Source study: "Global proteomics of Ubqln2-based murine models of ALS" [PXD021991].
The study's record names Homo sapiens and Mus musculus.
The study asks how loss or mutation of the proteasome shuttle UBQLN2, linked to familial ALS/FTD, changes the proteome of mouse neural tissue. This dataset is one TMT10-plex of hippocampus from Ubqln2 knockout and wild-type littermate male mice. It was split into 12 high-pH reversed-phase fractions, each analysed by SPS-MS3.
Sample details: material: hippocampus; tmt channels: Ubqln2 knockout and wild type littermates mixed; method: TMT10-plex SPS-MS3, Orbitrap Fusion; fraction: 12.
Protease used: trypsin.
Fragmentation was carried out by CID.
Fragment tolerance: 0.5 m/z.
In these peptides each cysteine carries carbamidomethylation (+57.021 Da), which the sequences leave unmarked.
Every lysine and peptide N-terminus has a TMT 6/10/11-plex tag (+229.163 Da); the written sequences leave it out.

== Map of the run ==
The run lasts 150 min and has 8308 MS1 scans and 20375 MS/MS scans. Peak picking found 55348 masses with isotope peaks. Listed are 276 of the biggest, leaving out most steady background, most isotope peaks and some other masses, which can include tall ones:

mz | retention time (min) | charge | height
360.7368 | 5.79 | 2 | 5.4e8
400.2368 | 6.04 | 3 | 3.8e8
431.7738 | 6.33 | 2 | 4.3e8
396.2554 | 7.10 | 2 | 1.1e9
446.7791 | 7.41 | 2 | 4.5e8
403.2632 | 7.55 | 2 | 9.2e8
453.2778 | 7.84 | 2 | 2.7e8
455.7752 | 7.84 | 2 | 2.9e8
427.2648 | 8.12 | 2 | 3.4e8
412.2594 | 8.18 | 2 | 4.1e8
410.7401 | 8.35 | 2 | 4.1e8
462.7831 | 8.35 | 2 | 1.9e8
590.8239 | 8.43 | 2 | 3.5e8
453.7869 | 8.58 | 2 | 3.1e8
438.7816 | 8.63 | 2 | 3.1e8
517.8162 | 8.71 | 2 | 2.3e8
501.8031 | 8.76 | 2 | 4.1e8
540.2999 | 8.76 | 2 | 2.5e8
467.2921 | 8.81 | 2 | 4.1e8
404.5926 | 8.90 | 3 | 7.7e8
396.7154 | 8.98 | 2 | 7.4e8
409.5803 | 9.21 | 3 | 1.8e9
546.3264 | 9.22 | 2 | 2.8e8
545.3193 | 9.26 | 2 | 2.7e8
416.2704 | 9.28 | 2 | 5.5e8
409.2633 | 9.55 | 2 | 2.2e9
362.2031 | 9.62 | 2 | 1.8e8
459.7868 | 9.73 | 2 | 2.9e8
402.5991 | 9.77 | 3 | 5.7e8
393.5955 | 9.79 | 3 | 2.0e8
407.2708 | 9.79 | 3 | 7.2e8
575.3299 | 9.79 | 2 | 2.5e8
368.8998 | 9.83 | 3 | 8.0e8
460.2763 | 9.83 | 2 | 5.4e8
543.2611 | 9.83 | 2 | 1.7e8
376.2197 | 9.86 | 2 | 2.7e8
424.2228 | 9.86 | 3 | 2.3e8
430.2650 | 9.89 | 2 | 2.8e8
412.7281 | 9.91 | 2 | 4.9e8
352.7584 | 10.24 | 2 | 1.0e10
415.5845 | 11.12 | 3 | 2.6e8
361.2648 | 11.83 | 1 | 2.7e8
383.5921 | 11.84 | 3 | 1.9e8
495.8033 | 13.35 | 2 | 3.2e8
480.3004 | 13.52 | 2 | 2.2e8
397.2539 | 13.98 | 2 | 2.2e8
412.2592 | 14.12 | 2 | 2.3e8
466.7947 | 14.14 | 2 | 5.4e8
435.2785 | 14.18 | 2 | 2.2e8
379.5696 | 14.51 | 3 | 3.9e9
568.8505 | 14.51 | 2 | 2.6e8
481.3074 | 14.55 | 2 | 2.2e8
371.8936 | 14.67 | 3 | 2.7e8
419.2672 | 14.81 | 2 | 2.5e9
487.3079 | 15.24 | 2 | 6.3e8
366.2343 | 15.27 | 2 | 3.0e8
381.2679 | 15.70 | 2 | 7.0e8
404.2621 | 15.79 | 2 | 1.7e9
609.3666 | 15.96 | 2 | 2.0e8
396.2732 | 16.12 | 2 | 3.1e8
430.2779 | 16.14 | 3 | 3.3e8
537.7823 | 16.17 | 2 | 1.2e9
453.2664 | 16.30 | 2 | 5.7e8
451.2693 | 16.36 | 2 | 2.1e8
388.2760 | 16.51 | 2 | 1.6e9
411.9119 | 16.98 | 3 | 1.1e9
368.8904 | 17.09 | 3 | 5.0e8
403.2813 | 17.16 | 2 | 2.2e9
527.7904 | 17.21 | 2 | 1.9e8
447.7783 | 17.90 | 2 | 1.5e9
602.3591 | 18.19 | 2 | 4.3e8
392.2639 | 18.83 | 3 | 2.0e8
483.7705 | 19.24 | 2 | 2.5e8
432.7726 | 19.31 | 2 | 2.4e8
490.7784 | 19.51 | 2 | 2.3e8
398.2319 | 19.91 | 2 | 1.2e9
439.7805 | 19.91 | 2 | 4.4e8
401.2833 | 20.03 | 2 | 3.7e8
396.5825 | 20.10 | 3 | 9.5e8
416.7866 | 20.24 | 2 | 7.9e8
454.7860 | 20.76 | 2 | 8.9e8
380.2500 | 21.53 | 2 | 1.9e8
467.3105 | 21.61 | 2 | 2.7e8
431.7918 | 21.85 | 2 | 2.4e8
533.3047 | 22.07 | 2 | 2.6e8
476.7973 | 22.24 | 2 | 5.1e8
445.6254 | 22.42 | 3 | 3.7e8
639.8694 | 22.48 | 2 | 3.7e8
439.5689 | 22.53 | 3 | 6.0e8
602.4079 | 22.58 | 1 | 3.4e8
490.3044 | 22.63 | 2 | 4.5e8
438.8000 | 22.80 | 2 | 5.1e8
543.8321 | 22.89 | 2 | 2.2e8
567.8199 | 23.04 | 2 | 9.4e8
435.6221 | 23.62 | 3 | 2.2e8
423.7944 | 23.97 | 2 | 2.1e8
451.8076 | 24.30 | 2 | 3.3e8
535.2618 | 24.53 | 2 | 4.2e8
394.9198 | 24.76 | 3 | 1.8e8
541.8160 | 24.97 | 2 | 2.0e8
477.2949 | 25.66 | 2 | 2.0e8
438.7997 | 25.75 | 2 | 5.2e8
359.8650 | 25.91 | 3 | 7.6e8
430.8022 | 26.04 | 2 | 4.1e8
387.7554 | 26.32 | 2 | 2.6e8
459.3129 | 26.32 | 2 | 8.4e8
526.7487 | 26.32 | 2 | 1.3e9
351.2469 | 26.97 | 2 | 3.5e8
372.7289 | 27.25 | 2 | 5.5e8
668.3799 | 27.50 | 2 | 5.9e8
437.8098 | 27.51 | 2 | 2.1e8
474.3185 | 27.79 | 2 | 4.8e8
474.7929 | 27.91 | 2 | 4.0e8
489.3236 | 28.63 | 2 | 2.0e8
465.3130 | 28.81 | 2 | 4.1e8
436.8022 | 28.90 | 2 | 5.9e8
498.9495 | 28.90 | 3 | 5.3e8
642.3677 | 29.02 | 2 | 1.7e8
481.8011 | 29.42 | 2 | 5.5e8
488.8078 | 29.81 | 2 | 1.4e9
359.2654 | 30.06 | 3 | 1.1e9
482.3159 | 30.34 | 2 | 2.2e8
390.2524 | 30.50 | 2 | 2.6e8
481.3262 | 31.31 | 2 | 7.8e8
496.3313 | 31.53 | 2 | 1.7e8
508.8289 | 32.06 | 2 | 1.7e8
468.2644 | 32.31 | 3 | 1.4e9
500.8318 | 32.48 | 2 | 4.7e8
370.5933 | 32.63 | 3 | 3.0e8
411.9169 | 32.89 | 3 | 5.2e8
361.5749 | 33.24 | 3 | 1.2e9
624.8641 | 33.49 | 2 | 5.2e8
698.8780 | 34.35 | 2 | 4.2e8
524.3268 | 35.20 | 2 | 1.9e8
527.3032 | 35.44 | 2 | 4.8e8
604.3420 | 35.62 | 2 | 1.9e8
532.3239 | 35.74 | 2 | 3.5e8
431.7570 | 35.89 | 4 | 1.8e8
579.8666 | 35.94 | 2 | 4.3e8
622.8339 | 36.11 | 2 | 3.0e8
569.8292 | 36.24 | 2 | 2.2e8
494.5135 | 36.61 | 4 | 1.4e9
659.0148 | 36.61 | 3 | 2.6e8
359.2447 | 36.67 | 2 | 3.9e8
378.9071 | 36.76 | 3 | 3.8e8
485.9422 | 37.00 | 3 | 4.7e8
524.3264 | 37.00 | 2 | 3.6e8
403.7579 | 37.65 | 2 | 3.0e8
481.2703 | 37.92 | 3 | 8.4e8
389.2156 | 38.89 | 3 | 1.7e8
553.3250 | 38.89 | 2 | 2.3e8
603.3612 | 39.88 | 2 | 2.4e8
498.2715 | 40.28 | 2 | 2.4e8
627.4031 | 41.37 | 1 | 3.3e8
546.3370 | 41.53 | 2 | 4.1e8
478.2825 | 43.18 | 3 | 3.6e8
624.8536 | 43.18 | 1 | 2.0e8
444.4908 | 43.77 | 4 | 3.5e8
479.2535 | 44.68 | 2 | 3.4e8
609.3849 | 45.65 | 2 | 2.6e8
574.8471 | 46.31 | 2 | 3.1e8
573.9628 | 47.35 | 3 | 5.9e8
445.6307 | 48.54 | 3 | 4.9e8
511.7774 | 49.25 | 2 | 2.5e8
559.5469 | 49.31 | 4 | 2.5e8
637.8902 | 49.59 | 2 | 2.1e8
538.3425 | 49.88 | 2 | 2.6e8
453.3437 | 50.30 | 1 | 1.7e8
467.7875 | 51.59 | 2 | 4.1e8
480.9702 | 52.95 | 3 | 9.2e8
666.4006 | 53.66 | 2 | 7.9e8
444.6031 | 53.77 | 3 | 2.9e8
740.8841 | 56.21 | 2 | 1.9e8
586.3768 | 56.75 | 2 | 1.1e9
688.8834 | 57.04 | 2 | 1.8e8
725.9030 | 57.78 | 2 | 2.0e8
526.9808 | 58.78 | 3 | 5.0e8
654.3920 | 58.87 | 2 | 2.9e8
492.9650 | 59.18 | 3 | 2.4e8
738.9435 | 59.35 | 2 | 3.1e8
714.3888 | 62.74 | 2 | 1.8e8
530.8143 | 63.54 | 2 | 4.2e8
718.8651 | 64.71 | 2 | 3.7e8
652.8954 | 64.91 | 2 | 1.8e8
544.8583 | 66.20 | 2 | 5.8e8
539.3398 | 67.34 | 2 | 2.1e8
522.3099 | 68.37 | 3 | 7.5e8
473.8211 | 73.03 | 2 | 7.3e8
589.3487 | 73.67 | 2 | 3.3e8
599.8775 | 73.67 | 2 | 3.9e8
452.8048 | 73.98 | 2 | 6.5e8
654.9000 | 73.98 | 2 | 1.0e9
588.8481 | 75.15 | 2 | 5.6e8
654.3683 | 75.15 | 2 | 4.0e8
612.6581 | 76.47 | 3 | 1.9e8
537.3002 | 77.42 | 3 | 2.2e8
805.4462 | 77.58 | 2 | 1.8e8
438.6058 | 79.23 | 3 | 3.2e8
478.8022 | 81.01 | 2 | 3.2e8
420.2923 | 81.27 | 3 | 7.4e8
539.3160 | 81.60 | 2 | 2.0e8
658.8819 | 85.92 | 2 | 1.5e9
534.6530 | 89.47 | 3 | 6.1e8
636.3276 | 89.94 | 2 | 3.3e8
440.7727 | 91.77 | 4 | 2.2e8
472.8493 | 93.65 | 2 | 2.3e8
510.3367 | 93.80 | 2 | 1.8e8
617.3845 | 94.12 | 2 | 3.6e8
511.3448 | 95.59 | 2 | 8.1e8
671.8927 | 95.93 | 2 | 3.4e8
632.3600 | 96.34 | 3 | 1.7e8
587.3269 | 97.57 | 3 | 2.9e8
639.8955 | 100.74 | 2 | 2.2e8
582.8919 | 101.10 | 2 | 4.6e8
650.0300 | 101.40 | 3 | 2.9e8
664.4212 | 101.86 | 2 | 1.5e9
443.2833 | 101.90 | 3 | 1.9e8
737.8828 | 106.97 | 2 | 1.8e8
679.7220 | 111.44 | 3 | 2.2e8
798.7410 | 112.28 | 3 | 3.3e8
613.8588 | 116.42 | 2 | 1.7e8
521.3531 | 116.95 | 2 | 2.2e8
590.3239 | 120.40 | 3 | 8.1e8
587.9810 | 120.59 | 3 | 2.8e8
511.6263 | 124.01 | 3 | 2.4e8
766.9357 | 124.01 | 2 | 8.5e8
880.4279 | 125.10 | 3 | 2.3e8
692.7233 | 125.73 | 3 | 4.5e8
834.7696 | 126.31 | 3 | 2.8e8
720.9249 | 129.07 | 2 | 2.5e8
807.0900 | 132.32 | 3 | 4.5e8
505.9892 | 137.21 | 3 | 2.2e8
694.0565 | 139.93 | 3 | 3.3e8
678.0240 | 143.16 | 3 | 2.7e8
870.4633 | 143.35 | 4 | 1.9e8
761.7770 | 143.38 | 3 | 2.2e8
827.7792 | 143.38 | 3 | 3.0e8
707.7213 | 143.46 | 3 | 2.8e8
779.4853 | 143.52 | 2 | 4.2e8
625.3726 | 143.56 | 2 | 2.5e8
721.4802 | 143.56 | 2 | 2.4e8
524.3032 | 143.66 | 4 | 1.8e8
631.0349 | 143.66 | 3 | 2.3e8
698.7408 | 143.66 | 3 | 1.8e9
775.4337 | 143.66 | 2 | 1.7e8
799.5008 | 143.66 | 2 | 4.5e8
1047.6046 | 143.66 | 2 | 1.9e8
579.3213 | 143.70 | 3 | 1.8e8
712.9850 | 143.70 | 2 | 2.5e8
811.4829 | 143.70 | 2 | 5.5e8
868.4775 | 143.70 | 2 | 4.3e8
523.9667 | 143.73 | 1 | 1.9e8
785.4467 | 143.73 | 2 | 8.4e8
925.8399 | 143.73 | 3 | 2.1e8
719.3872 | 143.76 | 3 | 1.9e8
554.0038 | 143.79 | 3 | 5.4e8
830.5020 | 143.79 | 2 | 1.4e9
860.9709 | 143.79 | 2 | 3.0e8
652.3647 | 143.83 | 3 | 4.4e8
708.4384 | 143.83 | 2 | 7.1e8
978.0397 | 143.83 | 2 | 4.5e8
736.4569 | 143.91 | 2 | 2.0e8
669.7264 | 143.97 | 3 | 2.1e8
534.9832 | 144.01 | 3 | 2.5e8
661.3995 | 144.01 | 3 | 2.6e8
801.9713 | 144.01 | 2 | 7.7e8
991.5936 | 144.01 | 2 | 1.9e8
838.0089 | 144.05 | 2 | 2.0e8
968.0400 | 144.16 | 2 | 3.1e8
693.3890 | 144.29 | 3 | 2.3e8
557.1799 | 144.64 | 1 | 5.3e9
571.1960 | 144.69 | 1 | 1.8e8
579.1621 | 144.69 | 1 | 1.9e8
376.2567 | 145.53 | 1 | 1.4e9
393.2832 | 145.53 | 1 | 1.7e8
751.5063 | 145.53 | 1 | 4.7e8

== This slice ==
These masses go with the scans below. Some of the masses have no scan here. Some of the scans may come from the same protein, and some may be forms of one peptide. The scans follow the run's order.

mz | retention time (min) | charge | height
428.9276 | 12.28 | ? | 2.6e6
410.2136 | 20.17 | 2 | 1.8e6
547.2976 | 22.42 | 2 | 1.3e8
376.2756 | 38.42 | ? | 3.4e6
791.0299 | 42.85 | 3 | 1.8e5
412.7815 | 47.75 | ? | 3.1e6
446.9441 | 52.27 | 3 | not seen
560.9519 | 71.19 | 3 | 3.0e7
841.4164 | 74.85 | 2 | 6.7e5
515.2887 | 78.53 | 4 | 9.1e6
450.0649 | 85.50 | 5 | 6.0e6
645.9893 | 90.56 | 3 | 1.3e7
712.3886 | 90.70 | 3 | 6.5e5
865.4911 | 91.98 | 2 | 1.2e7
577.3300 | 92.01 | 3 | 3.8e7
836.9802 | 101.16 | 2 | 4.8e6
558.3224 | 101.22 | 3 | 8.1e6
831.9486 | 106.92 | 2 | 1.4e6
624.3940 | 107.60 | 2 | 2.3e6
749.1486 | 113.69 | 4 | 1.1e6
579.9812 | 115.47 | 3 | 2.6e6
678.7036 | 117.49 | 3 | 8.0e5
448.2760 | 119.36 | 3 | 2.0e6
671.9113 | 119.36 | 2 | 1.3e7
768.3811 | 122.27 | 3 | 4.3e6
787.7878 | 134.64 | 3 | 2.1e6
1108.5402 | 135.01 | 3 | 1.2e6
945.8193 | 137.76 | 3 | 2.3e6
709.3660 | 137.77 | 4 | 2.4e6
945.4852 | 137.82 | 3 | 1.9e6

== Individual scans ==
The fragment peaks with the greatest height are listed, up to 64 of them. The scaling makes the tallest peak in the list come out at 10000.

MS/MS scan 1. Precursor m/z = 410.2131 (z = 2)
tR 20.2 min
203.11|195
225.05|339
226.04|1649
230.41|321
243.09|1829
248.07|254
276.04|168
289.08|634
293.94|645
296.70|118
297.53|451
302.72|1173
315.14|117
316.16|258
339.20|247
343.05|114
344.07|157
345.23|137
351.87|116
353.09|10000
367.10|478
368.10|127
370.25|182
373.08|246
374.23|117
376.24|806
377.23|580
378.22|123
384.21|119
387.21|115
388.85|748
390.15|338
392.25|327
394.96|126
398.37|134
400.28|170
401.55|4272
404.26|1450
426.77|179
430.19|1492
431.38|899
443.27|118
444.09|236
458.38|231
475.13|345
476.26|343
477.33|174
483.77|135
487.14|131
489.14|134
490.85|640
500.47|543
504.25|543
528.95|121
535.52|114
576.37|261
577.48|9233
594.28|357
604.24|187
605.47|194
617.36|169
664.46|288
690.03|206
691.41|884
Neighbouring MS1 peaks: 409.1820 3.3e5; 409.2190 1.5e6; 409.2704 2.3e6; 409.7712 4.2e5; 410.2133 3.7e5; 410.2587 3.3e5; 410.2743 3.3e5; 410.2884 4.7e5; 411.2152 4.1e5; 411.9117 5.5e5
Matched peaks: -
ID: unknown

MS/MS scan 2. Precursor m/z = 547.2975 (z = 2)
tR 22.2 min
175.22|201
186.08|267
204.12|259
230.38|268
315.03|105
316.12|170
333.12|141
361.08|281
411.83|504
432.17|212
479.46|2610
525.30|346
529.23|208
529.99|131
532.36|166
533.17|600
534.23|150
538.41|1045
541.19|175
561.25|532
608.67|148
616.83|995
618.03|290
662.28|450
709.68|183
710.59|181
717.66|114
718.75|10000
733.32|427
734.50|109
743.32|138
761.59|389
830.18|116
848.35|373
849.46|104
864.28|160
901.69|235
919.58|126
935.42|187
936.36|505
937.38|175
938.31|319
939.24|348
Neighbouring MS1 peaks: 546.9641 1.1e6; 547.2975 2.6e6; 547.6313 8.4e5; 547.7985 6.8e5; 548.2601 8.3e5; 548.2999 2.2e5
Matched peaks: 175.22 [y1], 361.08 [b1], 538.41 [precursor-H2O++], 561.25 [b3], 848.35 [b6], 849.46 [b6 isotope]
ID: MAETVSAR
Est. probability: 0.99
Protein: G protein-regulated inducer of neurite outgrowth 1 (Gprin1, Q3UNH4)

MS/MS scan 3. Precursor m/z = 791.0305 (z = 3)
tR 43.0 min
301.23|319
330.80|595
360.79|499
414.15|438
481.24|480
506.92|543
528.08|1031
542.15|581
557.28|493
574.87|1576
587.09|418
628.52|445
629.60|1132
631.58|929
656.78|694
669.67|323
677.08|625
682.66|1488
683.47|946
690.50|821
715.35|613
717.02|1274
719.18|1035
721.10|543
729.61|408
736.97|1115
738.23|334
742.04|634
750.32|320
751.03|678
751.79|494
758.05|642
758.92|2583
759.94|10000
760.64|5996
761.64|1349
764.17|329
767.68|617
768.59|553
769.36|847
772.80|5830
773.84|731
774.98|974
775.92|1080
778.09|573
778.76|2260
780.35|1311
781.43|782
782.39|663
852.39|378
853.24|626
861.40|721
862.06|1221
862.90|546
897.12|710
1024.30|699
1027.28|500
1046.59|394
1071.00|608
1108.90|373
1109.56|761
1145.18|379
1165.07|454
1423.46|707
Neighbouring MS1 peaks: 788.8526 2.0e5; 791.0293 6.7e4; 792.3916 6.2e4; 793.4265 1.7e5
Matched peaks: -
ID: unassigned

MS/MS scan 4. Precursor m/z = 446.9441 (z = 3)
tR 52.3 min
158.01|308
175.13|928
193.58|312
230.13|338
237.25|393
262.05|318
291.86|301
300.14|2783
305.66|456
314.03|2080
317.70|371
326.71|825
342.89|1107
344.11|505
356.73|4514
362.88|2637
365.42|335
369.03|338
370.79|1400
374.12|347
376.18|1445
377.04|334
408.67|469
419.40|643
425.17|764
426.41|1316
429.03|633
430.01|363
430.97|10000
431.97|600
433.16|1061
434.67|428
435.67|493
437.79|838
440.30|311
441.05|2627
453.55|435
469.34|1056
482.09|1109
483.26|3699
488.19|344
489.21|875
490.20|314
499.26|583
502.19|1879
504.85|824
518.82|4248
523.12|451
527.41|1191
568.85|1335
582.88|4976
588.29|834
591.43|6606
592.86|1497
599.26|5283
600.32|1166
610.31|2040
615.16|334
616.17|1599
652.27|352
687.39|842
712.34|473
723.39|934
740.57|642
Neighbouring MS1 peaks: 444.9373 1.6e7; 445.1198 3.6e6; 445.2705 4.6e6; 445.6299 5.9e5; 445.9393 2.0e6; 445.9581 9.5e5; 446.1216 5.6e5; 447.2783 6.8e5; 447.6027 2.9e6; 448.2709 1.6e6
Matched peaks: 175.13 [y1], 300.14 [y6++], 356.73 [y7++], 370.79 [b4++], 374.12 [y3], 419.40 [b5++], 441.05 [precursor-H2O+++], 483.26 [b7++], 499.26 [b2], 502.19 [y5], 518.82 [b8++], 582.88 [b9++], 599.26 [y6], 600.32 [y6 isotope], 610.31 [b3-NH3], 712.34 [y7], 723.39 [b4-NH3], 740.57 [b4]
ID: RLQLPGAAQR
Est. probability: 0.99
Protein: Kelch repeat and BTB domain-containing protein 11 (Kbtbd11, Q8BNW9)

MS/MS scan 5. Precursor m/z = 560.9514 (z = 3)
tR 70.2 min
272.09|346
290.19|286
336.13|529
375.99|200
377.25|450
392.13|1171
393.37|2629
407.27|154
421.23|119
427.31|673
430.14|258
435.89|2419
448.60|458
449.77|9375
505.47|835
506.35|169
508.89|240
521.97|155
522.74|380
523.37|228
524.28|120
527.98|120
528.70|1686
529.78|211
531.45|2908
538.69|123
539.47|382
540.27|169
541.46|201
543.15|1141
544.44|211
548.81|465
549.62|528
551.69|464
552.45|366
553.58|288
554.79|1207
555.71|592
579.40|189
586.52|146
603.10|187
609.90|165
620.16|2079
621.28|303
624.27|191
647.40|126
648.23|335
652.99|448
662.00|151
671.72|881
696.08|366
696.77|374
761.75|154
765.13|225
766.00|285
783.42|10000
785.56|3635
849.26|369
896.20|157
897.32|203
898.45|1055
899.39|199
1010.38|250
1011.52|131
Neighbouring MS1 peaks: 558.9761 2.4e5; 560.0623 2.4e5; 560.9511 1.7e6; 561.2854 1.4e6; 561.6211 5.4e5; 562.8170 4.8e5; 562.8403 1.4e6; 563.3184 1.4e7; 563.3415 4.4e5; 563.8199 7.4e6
Matched peaks: 290.19 [y2], 377.25 [y3], 392.13 [y6++], 393.37 [b5++], 449.77 [b6++], 505.47 [y4], 506.35 [y4 isotope], 531.45 [b7++], 620.16 [y5], 621.28 [y5 isotope], 783.42 [y6], 785.56 [b5], 898.45 [b6], 899.39 [b6 isotope], 1010.38 [y8], 1011.52 [y8 isotope]
ID: EALQNIYDQSDR
Est. probability: 0.99
Protein: Dihydropyrimidinase-related protein 2 (Dpysl2, A0AAQ4VMY7)

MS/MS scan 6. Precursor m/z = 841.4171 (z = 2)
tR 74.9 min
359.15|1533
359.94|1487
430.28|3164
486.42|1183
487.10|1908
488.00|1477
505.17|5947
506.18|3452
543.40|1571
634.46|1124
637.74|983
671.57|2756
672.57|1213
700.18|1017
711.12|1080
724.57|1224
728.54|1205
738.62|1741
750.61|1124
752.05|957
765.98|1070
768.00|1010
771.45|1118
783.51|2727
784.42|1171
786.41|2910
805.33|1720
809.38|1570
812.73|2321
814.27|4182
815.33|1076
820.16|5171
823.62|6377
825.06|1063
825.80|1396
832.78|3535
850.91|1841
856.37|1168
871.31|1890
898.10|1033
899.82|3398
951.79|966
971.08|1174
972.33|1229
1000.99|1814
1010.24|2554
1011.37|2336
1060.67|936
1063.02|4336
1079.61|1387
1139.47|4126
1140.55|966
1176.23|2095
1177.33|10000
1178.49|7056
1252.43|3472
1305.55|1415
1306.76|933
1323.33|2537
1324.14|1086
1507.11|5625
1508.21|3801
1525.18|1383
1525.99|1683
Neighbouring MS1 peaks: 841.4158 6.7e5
Matched peaks: 359.15 [b1], 430.28 [b2], 505.17 [y4], 543.40 [b3], 671.57 [b4], 672.57 [b4 isotope], 783.51 [y6], 784.42 [y6 isotope], 786.41 [b5], 832.78 [precursor-H2O++], 1139.47 [y9], 1140.55 [y9 isotope], 1252.43 [y10], 1305.55 [b9]
ID: EALQN(deam)IYDQSDR
Est. probability: 0.60
Next best: EALQ(deam)NIYDQSDR (0.35)
Positional isomers that this scan does not fully resolve.
Protein: Dihydropyrimidinase-related protein 2 (Dpysl2, A0AAQ4VMY7)

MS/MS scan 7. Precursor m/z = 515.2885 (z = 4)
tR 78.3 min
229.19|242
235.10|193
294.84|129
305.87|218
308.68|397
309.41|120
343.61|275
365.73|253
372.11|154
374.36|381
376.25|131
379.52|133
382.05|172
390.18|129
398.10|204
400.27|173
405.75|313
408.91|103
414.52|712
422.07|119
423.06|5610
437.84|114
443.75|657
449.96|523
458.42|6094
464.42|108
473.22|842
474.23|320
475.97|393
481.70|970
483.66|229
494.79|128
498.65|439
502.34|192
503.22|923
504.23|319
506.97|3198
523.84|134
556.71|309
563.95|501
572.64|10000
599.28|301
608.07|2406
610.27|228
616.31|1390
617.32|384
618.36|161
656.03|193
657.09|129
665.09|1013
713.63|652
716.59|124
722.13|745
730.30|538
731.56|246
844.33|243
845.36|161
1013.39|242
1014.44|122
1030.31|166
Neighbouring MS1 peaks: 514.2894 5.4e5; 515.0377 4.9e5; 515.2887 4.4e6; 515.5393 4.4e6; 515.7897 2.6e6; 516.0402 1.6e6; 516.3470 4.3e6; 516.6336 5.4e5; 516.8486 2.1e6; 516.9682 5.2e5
Matched peaks: 305.87 [y3++], 374.36 [y4++], 423.06 [y5++ or b5++], 458.42 [y6++ or b6++], 473.22 [y2], 474.23 [y2 isotope], 481.70 [y11+++], 503.22 [b2], 504.23 [b2 isotope], 506.97 [b7-H2O++], 572.64 [y8++ or b8++], 608.07 [y9++ or b9++], 610.27 [y3], 616.31 [b3], 617.32 [b3 isotope], 665.09 [y10++], 722.13 [y11++], 1013.39 [b7-NH3], 1014.44 [b7-NH3 isotope]
ID: CLLNNADLAPHHPK
Est. probability: 0.99
Protein: Receptor-type tyrosine-protein phosphatase S (Ptprs, B0V2N1)

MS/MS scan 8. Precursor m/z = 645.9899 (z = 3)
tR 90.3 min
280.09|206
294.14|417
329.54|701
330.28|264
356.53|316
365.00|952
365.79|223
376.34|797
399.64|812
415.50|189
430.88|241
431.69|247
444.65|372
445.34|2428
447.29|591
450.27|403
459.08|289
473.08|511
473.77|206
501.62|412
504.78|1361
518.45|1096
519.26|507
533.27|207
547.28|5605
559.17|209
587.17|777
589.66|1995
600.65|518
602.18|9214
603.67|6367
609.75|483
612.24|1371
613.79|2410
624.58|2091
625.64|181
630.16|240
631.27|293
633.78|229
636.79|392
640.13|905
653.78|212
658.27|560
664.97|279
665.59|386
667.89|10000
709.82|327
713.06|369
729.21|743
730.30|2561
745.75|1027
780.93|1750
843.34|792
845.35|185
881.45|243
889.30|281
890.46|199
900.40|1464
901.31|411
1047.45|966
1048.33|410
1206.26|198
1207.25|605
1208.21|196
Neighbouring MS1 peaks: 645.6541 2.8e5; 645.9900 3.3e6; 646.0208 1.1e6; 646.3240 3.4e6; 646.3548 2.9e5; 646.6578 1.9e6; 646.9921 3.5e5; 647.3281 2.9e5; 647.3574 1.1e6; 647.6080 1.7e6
Matched peaks: 294.14 [b3++], 329.54 [b4++], 365.00 [b5++ or a1], 445.34 [b6++], 450.27 [b2], 518.45 [b7++], 547.28 [b8++], 559.17 [a3], 587.17 [b3], 602.18 [y5], 603.67 [b9++], 658.27 [b4], 667.89 [b10++], 729.21 [b5], 730.30 [y6], 843.34 [y7], 881.45 [b14++], 889.30 [b6], 890.46 [b6 isotope], 900.40 [y8], 901.31 [y8 isotope], 1047.45 [y9], 1048.33 [y9 isotope]
ID: YGHAACFGLQPGCLR
Est. probability: 0.99
Protein: Thimet oligopeptidase (Thop1, Q8C1A5)

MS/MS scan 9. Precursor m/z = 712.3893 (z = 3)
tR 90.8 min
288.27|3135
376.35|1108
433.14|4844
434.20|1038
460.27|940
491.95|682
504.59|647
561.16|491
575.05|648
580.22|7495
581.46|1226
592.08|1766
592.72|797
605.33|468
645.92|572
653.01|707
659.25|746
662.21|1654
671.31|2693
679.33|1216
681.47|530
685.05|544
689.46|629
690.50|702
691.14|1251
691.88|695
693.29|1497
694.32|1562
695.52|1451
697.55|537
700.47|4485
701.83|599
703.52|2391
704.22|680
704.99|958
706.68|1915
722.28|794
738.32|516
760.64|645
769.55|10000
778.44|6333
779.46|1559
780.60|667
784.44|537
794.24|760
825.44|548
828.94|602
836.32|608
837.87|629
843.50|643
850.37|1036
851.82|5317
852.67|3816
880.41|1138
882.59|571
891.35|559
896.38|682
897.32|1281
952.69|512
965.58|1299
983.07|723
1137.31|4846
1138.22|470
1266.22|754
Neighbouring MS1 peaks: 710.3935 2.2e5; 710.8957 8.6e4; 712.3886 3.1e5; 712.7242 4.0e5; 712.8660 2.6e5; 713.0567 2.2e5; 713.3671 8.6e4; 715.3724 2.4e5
Matched peaks: 376.35 [y1], 433.14 [y2], 580.22 [y3], 592.08 [b10++], 662.21 [b12-H2O++ or b5-NH3], 671.31 [b12++], 679.33 [b5], 693.29 [y4], 769.55 [b14-H2O++], 778.44 [b14++], 794.24 [y5], 850.37 [b7-NH3], 851.82 [b15++], 880.41 [b16++]
ID: AHGALTSDNSGTTLFGK
Est. probability: 0.99
Protein: G protein-regulated inducer of neurite outgrowth 1 (Gprin1, Q3UNH4)

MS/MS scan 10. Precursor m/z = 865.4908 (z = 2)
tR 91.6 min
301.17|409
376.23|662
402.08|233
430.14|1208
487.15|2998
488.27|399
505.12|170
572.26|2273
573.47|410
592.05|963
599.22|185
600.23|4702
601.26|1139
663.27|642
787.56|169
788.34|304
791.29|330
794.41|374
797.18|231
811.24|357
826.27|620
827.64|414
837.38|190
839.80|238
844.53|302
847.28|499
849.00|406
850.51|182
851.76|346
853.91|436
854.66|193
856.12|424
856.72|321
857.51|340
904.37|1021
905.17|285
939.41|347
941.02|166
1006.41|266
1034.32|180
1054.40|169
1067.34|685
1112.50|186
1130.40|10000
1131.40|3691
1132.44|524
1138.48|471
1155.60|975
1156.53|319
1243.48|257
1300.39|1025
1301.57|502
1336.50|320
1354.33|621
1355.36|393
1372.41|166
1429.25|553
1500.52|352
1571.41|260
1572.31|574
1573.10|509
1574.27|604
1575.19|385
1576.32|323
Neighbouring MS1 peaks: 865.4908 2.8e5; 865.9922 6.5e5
Matched peaks: 301.17 [b1], 376.23 [y1], 402.08 [a2], 430.14 [b2], 487.15 [b3], 488.27 [b3 isotope], 505.12 [y2], 572.26 [a4], 592.05 [y3], 600.23 [b4], 601.26 [b4 isotope], 663.27 [y4], 791.29 [y5], 826.27 [b6], 904.37 [y6], 939.41 [b7], 1067.34 [b8], 1112.50 [y8-H2O], 1130.40 [y8], 1131.40 [y8 isotope], 1138.48 [b9], 1243.48 [y9], 1300.39 [y10], 1301.57 [y10 isotope], 1336.50 [b11-H2O]
ID: AEGIPELQASEK
Est. probability: 0.99
Protein: G protein-regulated inducer of neurite outgrowth 1 (Gprin1, Q3UNH4)

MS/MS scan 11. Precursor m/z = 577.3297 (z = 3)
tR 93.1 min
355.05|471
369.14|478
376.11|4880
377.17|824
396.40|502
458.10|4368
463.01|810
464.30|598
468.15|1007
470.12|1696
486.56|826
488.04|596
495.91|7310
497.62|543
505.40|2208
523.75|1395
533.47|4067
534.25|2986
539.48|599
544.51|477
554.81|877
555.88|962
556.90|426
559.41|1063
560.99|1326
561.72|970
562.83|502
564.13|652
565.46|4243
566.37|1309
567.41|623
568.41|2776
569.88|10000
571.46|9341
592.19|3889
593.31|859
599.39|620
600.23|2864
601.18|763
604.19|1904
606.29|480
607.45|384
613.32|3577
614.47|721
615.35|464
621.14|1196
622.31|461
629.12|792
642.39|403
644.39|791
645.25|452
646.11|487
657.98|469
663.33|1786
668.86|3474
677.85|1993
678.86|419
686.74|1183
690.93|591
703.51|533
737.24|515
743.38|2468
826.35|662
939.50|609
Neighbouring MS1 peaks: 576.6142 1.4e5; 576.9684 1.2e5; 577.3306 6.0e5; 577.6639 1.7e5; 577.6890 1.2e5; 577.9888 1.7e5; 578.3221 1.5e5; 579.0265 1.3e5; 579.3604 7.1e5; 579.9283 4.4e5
The same neutral mass as scan 10, at another charge, but 2 min later. Recurring here: that scan's b4, b6, b7, y1, y2, y3 and y4.
Matched peaks: 376.11 [y1], 377.17 [y1 isotope], 470.12 [b7++], 505.40 [y2], 560.99 [b9-H2O++], 565.46 [y8++], 569.88 [b9++], 571.46 [precursor-H2O+++], 592.19 [y3], 593.31 [y3 isotope], 600.23 [b4], 601.18 [b4 isotope], 604.19 [b10-H2O++], 613.32 [b10++], 663.33 [y4], 668.86 [b11-H2O++], 677.85 [b11++], 826.35 [b6], 939.50 [b7]
ID: AEGIPELQASEK
Est. probability: 0.99
Protein: G protein-regulated inducer of neurite outgrowth 1 (Gprin1, Q3UNH4)

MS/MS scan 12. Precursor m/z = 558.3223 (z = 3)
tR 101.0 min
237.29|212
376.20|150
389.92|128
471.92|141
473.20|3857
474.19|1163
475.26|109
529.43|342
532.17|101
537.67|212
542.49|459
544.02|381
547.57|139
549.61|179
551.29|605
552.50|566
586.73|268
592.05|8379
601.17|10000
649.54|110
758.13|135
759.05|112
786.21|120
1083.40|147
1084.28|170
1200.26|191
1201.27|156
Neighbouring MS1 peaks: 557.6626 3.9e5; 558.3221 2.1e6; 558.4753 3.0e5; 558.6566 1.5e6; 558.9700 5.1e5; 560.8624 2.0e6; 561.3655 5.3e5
Matched peaks: 237.29 [y2++], 473.20 [y2], 474.19 [y2 isotope], 544.02 [y8++], 551.29 [b8++], 592.05 [b9-H2O++], 601.17 [b9++]
ID: LQDAELDSVPK
Est. probability: 0.90
Protein: Synaptosomal-associated protein 29 (Snap29, Q9ERB0)

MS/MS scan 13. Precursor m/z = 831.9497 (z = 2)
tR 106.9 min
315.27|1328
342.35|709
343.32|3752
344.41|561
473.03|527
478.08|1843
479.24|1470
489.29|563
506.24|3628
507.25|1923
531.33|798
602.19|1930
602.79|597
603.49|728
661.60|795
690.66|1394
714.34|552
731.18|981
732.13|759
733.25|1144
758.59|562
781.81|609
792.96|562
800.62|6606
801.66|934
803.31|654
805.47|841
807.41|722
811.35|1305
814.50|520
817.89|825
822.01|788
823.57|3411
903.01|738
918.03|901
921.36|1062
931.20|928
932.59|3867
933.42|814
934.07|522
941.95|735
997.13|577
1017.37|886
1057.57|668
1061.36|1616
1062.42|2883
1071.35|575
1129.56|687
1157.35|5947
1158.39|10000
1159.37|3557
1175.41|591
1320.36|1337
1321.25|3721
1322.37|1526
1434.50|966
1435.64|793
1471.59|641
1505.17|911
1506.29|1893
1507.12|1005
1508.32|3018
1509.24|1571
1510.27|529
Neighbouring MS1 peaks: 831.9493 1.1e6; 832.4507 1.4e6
Matched peaks: 315.27 [a1], 343.32 [b1], 478.08 [a2], 489.29 [y5], 506.24 [b2], 602.19 [y6], 731.18 [y7], 803.31 [b5], 931.20 [y9], 932.59 [b6], 933.42 [b6 isotope], 1061.36 [b7], 1157.35 [y11], 1320.36 [y12]
ID: LYPEAEEIGASVR
Est. probability: 0.99
Protein: RUN and FYVE domain-containing protein 2 (Rufy2, Q8R4C2)

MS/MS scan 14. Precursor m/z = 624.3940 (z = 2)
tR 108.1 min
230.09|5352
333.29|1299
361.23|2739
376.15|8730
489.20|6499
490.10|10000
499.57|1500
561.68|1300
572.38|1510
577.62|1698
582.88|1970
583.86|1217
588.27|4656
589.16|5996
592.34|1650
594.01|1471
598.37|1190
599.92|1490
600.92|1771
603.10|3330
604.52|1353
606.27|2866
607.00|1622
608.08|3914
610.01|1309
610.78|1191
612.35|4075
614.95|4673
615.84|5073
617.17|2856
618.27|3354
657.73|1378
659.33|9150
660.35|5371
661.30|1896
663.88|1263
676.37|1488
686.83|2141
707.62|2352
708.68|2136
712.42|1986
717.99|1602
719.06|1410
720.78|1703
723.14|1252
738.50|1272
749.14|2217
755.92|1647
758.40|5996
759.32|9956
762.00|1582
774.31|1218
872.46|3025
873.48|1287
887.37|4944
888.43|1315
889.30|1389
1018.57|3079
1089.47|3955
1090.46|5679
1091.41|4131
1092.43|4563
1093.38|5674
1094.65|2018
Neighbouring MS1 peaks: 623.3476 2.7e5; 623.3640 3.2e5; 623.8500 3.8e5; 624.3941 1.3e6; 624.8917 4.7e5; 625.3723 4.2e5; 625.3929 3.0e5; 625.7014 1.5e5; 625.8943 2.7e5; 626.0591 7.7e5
Matched peaks: 376.15 [y1], 489.20 [y2], 490.10 [b2], 588.27 [y3], 589.16 [b3], 614.95 [precursor-H2O++], 659.33 [y4], 758.40 [y5], 759.32 [b5], 872.46 [b6], 873.48 [b6 isotope], 887.37 [y6], 888.43 [y6 isotope]
ID: MEVAVLK
Est. probability: 0.98
Protein: Tau-tubulin kinase 1 (Ttbk1, Q6PCN3) (or a close relative)

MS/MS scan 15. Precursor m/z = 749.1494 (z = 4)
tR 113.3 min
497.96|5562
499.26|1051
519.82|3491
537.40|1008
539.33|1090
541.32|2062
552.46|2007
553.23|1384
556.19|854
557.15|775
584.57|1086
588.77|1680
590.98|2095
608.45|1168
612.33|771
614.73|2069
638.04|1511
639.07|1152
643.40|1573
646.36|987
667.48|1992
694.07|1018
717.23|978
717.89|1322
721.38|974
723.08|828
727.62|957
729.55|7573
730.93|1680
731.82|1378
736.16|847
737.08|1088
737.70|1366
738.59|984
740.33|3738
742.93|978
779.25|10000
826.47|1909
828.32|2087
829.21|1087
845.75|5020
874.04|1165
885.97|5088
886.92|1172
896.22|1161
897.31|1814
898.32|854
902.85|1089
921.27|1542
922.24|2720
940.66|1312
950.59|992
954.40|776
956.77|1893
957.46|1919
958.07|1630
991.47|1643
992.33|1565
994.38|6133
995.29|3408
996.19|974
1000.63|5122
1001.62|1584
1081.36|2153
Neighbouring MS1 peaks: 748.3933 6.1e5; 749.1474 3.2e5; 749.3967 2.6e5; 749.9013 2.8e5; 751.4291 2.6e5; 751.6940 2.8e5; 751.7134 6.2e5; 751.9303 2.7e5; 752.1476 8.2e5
Matched peaks: 497.96 [y9++], 539.33 [y4], 612.33 [y12++], 643.40 [b8++], 729.55 [b10++], 779.25 [b11++], 826.47 [y16++ or y7], 828.32 [b12++], 885.97 [b13++], 897.31 [y8], 898.32 [y8 isotope], 921.27 [b14++], 956.77 [b15++], 994.38 [y9], 995.29 [y9 isotope], 1000.63 [b16++], 1081.36 [y10]
ID: MKPPAACAGDVVDAASPASTVNHLR
Est. probability: 0.99
Protein: Thimet oligopeptidase (Thop1, Q8C1A5)

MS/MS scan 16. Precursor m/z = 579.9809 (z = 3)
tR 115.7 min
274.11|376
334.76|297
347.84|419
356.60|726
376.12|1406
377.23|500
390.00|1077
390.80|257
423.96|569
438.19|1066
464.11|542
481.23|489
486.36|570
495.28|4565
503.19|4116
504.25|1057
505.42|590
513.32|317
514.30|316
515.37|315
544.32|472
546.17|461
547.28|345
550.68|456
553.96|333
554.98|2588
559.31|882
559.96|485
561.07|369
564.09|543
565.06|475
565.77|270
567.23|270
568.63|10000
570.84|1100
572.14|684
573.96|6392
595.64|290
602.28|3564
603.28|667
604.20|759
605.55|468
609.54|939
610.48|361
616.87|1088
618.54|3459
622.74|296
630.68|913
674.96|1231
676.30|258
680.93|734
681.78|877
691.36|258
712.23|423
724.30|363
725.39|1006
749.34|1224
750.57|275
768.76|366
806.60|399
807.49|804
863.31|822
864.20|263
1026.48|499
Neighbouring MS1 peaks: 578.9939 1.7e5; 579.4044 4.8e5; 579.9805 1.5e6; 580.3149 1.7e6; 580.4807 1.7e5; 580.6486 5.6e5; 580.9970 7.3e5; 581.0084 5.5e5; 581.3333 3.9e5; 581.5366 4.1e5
Matched peaks: 356.60 [b4++], 390.00 [y3], 438.19 [b5++], 464.11 [b2], 495.28 [b6++], 503.19 [y4], 504.25 [y4 isotope], 568.63 [b7++], 573.96 [precursor-H2O+++], 602.28 [y5], 603.28 [y5 isotope], 618.54 [b8++], 674.96 [b9++], 712.23 [b4], 725.39 [b10++], 749.34 [y6], 863.31 [y7], 864.20 [y7 isotope], 1026.48 [y8]
ID: PHTFYNFVLTNR
Est. probability: 0.99
Protein: Receptor-type tyrosine-protein phosphatase S (Ptprs, B0V2N1)

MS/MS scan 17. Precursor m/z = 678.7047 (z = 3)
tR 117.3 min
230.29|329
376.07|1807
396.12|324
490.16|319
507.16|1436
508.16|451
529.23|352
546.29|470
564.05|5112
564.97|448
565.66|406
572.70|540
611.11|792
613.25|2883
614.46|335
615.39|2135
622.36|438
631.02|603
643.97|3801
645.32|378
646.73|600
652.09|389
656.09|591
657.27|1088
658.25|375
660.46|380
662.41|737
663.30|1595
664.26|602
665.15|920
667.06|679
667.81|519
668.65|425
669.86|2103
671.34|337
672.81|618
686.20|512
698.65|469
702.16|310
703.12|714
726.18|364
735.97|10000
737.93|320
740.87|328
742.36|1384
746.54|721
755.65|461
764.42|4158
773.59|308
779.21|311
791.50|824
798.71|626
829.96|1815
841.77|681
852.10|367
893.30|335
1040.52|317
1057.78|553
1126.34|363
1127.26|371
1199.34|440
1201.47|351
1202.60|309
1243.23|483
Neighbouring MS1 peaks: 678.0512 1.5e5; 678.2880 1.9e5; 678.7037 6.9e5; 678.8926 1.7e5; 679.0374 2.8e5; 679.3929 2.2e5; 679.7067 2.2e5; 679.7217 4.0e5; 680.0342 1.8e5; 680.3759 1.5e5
Matched peaks: 376.07 [y1], 490.16 [y2-NH3], 507.16 [y2], 508.16 [y2 isotope], 529.23 [b7++], 564.05 [y3], 564.97 [y3 isotope], 572.70 [b8++], 613.25 [b9-H2O++], 622.36 [b9++], 663.30 [y4], 664.26 [y4 isotope], 686.20 [b10++], 735.97 [b11++], 764.42 [b12++], 791.50 [y5], 829.96 [b13++ or y13-H2O++]
ID: QDVENELSVQVGMK
Est. probability: 0.99
Protein: RUN and FYVE domain-containing protein 2 (Rufy2, Q8R4C2)

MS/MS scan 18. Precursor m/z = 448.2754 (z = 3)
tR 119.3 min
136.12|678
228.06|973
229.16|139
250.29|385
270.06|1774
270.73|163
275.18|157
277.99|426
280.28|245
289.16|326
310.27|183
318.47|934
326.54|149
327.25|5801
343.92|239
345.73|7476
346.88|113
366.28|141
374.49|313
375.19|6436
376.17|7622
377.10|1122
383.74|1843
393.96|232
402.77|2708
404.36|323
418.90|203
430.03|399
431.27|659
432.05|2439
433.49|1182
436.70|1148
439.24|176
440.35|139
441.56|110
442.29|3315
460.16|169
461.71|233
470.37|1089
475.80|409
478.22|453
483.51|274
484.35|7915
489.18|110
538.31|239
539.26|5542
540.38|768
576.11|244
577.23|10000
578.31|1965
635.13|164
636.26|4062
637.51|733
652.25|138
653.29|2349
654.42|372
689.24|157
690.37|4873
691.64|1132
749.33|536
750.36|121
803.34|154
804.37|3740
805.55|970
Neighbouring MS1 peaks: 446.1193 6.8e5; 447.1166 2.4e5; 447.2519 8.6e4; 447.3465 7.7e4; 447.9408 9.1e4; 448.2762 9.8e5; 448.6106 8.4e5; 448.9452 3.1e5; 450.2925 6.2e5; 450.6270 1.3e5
Matched peaks: 136.12 [immonium Y], 270.06 [y2++], 327.25 [y3++], 345.73 [b4++], 376.17 [y1], 383.74 [y4++], 402.77 [b5++], 433.49 [y5++], 442.29 [precursor-H2O+++], 478.22 [b2], 484.35 [b6++], 539.26 [y2], 540.38 [y2 isotope], 577.23 [b3], 578.31 [b3 isotope], 636.26 [y3-NH3], 653.29 [y3], 654.42 [y3 isotope], 690.37 [b4], 749.33 [y4-NH3], 750.36 [y4-NH3 isotope], 804.37 [b5], 805.55 [b5 isotope]
ID: FTVLNYK
Est. probability: 0.99
Protein: Prostaglandin reductase 2 (Ptgr2, Q8VDQ1)

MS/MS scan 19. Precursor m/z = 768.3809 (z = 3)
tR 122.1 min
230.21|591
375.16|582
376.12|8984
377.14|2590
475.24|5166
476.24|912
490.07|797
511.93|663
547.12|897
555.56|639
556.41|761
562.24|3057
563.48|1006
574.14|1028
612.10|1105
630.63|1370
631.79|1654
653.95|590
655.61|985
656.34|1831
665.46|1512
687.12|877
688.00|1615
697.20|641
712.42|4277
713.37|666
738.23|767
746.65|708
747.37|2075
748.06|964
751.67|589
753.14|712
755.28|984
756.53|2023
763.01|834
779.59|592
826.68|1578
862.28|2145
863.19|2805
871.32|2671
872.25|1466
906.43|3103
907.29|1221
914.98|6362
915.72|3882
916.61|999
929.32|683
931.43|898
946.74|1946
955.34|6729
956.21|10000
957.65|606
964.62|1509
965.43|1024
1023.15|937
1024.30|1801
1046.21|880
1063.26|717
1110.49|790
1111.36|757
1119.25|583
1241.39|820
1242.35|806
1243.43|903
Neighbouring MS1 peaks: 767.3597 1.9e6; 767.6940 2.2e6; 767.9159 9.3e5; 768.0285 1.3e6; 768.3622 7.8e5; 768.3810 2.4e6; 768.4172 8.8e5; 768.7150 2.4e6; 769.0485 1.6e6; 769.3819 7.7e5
Matched peaks: 376.12 [y1], 377.14 [y1 isotope], 475.24 [y2], 476.24 [y2 isotope], 555.56 [b8++], 562.24 [y3], 574.14 [b3], 631.79 [y10-H2O++], 697.20 [y11-H2O++], 712.42 [b11-H2O++], 747.37 [y5], 862.28 [y6], 871.32 [b14++], 914.98 [b15++], 955.34 [b16-H2O++], 957.65 [y16++], 964.62 [b16++], 1110.49 [b8], 1241.39 [b9], 1242.35 [b9 isotope]
ID: CLACTGMSMSLDGQSVK
Est. probability: 0.99
Protein: Disks large-associated protein 3 (Dlgap3, Q6PFD5)

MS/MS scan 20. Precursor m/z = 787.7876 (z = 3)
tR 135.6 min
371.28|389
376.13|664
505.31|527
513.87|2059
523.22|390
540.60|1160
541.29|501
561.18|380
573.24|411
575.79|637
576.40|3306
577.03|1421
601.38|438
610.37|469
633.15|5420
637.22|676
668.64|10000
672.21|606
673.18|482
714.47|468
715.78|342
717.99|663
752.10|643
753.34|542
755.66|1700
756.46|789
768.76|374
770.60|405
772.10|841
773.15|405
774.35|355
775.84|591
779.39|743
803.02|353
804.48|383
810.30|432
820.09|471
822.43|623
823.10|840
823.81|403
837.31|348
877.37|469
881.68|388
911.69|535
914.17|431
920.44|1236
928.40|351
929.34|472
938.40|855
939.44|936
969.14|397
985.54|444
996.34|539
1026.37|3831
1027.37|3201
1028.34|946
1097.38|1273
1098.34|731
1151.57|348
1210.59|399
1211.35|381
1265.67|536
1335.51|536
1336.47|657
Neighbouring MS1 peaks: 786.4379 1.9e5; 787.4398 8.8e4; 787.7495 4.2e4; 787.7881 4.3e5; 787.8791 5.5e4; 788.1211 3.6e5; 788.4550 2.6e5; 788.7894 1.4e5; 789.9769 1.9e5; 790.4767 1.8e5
Matched peaks: 371.28 [y3], 513.87 [y9++], 576.40 [b10++], 601.38 [y5], 633.15 [b11++], 668.64 [b12++], 672.21 [y6], 768.76 [y15++], 772.10 [b14-H2O++], 920.44 [b7-H2O], 929.34 [y8], 938.40 [b7], 939.44 [y19++], 1026.37 [y9], 1097.38 [y10], 1098.34 [y10 isotope], 1151.57 [b10], 1210.59 [y11]
ID: VRPGSVLAAALAPQEATEPVR
Est. probability: 0.99
Protein: G protein-regulated inducer of neurite outgrowth 1 (Gprin1, Q3UNH4)

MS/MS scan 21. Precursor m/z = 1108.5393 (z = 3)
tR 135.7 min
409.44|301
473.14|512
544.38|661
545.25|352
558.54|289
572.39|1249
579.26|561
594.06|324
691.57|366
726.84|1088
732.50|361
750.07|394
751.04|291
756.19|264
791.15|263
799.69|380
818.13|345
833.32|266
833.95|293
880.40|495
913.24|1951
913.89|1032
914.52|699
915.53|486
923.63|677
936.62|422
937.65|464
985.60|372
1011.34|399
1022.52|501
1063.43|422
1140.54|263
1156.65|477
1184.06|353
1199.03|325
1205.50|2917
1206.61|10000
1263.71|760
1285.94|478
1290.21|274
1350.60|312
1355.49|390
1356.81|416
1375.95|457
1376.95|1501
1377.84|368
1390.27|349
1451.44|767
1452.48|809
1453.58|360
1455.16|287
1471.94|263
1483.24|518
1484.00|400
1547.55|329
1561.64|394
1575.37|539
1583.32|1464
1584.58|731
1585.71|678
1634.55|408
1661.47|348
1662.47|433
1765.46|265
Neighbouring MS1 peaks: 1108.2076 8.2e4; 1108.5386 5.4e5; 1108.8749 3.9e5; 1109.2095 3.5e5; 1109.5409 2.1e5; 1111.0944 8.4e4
Matched peaks: 473.14 [b2], 544.38 [a3], 572.39 [b3], 726.84 [y11++], 756.19 [y5], 913.89 [y14++], 936.62 [b15++], 1156.65 [b8], 1263.71 [y21++], 1355.49 [y10], 1376.95 [y23++], 1452.48 [y11], 1453.58 [y11 isotope], 1483.24 [y25++], 1575.37 [b25++]
ID: ENVPEDSRPSTGYPLPPQIFNECQ(deam)YR
Est. probability: 0.30
Next best: ENVPEDSRPSTGYPLPPQIFNECQYR selected as M+1 (0.30); ENVPEDSRPSTGYPLPPQIFN(deam)ECQYR (0.15); ENVPEDSRPSTGYPLPPQ(deam)IFNECQYR (0.10)
Protein: Adapter Sh3bgrl (Sh3bgrl, Q9JJU8)

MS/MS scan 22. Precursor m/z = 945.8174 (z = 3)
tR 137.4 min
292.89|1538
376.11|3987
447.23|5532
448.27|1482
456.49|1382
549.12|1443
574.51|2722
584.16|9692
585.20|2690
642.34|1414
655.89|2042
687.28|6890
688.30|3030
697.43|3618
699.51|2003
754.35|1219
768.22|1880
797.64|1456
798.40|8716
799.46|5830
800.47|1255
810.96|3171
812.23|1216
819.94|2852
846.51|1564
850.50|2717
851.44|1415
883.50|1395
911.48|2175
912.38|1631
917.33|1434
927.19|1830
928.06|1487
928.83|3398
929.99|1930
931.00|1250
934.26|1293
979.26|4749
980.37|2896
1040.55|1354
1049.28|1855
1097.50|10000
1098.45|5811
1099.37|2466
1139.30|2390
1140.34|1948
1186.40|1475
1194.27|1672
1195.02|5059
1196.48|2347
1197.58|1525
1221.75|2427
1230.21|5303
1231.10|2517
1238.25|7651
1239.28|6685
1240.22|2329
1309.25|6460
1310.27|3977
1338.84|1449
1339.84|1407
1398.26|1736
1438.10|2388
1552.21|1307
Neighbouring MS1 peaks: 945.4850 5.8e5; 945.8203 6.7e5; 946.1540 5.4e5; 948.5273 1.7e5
Matched peaks: 292.89 [y3++], 376.11 [y1], 447.23 [y2], 448.27 [y2 isotope], 549.12 [y8++], 584.16 [y3], 585.20 [y3 isotope], 642.34 [y10++], 687.28 [b4], 688.30 [b4 isotope], 697.43 [y4], 699.51 [y11++], 754.35 [y12-H2O++], 798.40 [y5], 799.46 [y5 isotope], 810.96 [b12-H2O++], 819.94 [b12++], 911.48 [y6], 912.38 [y6 isotope], 928.83 [y15++], 979.26 [b6], 980.37 [b6 isotope], 1040.55 [y7], 1097.50 [y8], 1098.45 [y8 isotope], 1139.30 [b7], 1140.34 [b7 isotope], 1195.02 [b19++], 1196.48 [y9], 1197.58 [y9 isotope], 1230.21 [b20++], 1238.25 [b8], 1239.28 [b8 isotope], 1309.25 [b9], 1310.27 [b9 isotope]
ID: DENVYECVAQNSVGEITIHAK selected as M+1
Est. probability: 0.35
Next best: DENVYECVAQ(deam)NSVGEITIHAK (0.30); DENVYECVAQN(deam)SVGEITIHAK (0.20)
Protein: Receptor-type tyrosine-protein phosphatase S (Ptprs, B0V2N1)

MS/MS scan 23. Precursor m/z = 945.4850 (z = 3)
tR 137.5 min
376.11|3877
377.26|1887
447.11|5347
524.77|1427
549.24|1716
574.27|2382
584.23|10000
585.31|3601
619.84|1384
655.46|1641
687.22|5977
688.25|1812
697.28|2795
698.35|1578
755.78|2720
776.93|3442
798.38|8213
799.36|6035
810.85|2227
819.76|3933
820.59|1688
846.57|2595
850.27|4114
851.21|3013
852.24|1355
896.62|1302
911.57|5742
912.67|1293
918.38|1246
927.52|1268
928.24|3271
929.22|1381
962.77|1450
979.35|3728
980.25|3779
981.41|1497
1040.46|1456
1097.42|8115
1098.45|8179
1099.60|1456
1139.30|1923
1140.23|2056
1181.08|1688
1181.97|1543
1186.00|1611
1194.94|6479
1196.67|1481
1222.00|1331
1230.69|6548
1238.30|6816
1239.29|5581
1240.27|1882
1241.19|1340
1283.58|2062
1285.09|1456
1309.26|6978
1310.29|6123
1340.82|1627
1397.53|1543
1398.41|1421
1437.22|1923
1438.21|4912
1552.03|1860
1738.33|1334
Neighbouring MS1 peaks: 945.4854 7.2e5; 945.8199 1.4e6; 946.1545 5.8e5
Matched peaks: 376.11 [y1], 447.11 [y2], 549.24 [y8++], 584.23 [y3], 585.31 [y3 isotope], 687.22 [b4], 688.25 [b4 isotope], 697.28 [y4], 698.35 [y4 isotope], 798.38 [y5], 810.85 [b12-H2O++], 819.76 [b12++], 850.27 [b5], 911.57 [y6], 912.67 [y6 isotope], 928.24 [y15++], 962.77 [b15++], 979.35 [b6], 1040.46 [y7], 1097.42 [y8], 1139.30 [b7], 1181.08 [y19++], 1186.00 [b19-NH3++ or b19-H2O++], 1194.94 [b19++], 1196.67 [y9], 1238.30 [b8], 1239.29 [b8 isotope], 1283.58 [y10], 1397.53 [y11], 1398.41 [y11 isotope]
ID: DENVYECVAQNSVGEITIHAK
Est. probability: 0.99
Protein: Receptor-type tyrosine-protein phosphatase S (Ptprs, B0V2N1)

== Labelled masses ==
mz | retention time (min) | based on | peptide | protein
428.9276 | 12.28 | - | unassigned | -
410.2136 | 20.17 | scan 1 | unassigned | -
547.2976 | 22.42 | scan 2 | MAETVSAR | Gprin1
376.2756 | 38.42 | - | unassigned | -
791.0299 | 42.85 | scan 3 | unassigned | -
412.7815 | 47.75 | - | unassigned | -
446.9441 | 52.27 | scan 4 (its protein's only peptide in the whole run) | RLQLPGAAQR | Kbtbd11 (rests on one peptide)
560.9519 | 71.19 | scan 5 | EALQNIYDQSDR | Dpysl2
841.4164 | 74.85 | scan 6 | EALQN(deam)IYDQSDR (site uncertain) | Dpysl2
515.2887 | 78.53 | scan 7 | CLLNNADLAPHHPK | Ptprs
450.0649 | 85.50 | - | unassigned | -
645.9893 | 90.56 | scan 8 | YGHAACFGLQPGCLR | Thop1
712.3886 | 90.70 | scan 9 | AHGALTSDNSGTTLFGK | Gprin1
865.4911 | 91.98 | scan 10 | AEGIPELQASEK | Gprin1
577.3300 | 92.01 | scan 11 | AEGIPELQASEK | Gprin1
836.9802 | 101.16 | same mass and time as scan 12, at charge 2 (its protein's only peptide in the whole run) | LQDAELDSVPK | Snap29 (rests on one peptide)
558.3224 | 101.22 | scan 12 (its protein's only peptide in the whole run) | LQDAELDSVPK | Snap29 (rests on one peptide)
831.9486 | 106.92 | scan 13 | LYPEAEEIGASVR | Rufy2
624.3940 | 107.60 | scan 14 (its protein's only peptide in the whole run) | MEVAVLK | Ttbk1 (or a close relative) (rests on one peptide)
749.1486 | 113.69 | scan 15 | MKPPAACAGDVVDAASPASTVNHLR | Thop1
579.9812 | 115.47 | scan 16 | PHTFYNFVLTNR | Ptprs
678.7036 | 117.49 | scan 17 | QDVENELSVQVGMK | Rufy2
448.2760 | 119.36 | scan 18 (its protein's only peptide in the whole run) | FTVLNYK | Ptgr2 (rests on one peptide)
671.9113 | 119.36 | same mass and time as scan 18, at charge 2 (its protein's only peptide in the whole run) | FTVLNYK | Ptgr2 (rests on one peptide)
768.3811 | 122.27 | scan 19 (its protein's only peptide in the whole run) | CLACTGMSMSLDGQSVK | Dlgap3 (rests on one peptide)
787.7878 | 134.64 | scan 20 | VRPGSVLAAALAPQEATEPVR | Gprin1
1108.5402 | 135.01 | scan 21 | ENVPEDSRPSTGYPLPPQIFNECQ(deam)YR (modification uncertain) | Sh3bgrl
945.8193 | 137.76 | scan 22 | DENVYECVAQNSVGEITIHAK selected as M+1 (modification uncertain) | Ptprs
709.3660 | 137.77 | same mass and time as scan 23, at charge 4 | DENVYECVAQNSVGEITIHAK | Ptprs
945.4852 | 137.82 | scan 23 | DENVYECVAQNSVGEITIHAK | Ptprs

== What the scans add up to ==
- Scans 2, 9, 10, 11 and 20: 4 peptides of G protein-regulated inducer of neurite outgrowth 1 (Gprin1, Q3UNH4). These scans cover residues 65-81, 326-333, 531-542 and 813-833 of its 932 residues.
- Scans 7, 16, 22 and 23: 3 peptides of Receptor-type tyrosine-protein phosphatase S (Ptprs, B0V2N1). These scans cover residues 101-121, 1066-1077 and 1298-1311 of its 1907 residues.
- Scans 8 and 15: 2 peptides of Thimet oligopeptidase (Thop1, Q8C1A5). These scans cover residues 1-25 and 422-436 of its 687 residues.
- Scans 13 and 17: 2 peptides of RUN and FYVE domain-containing protein 2 (Rufy2, Q8R4C2). These scans cover residues 81-93 and 313-326 of its 606 residues.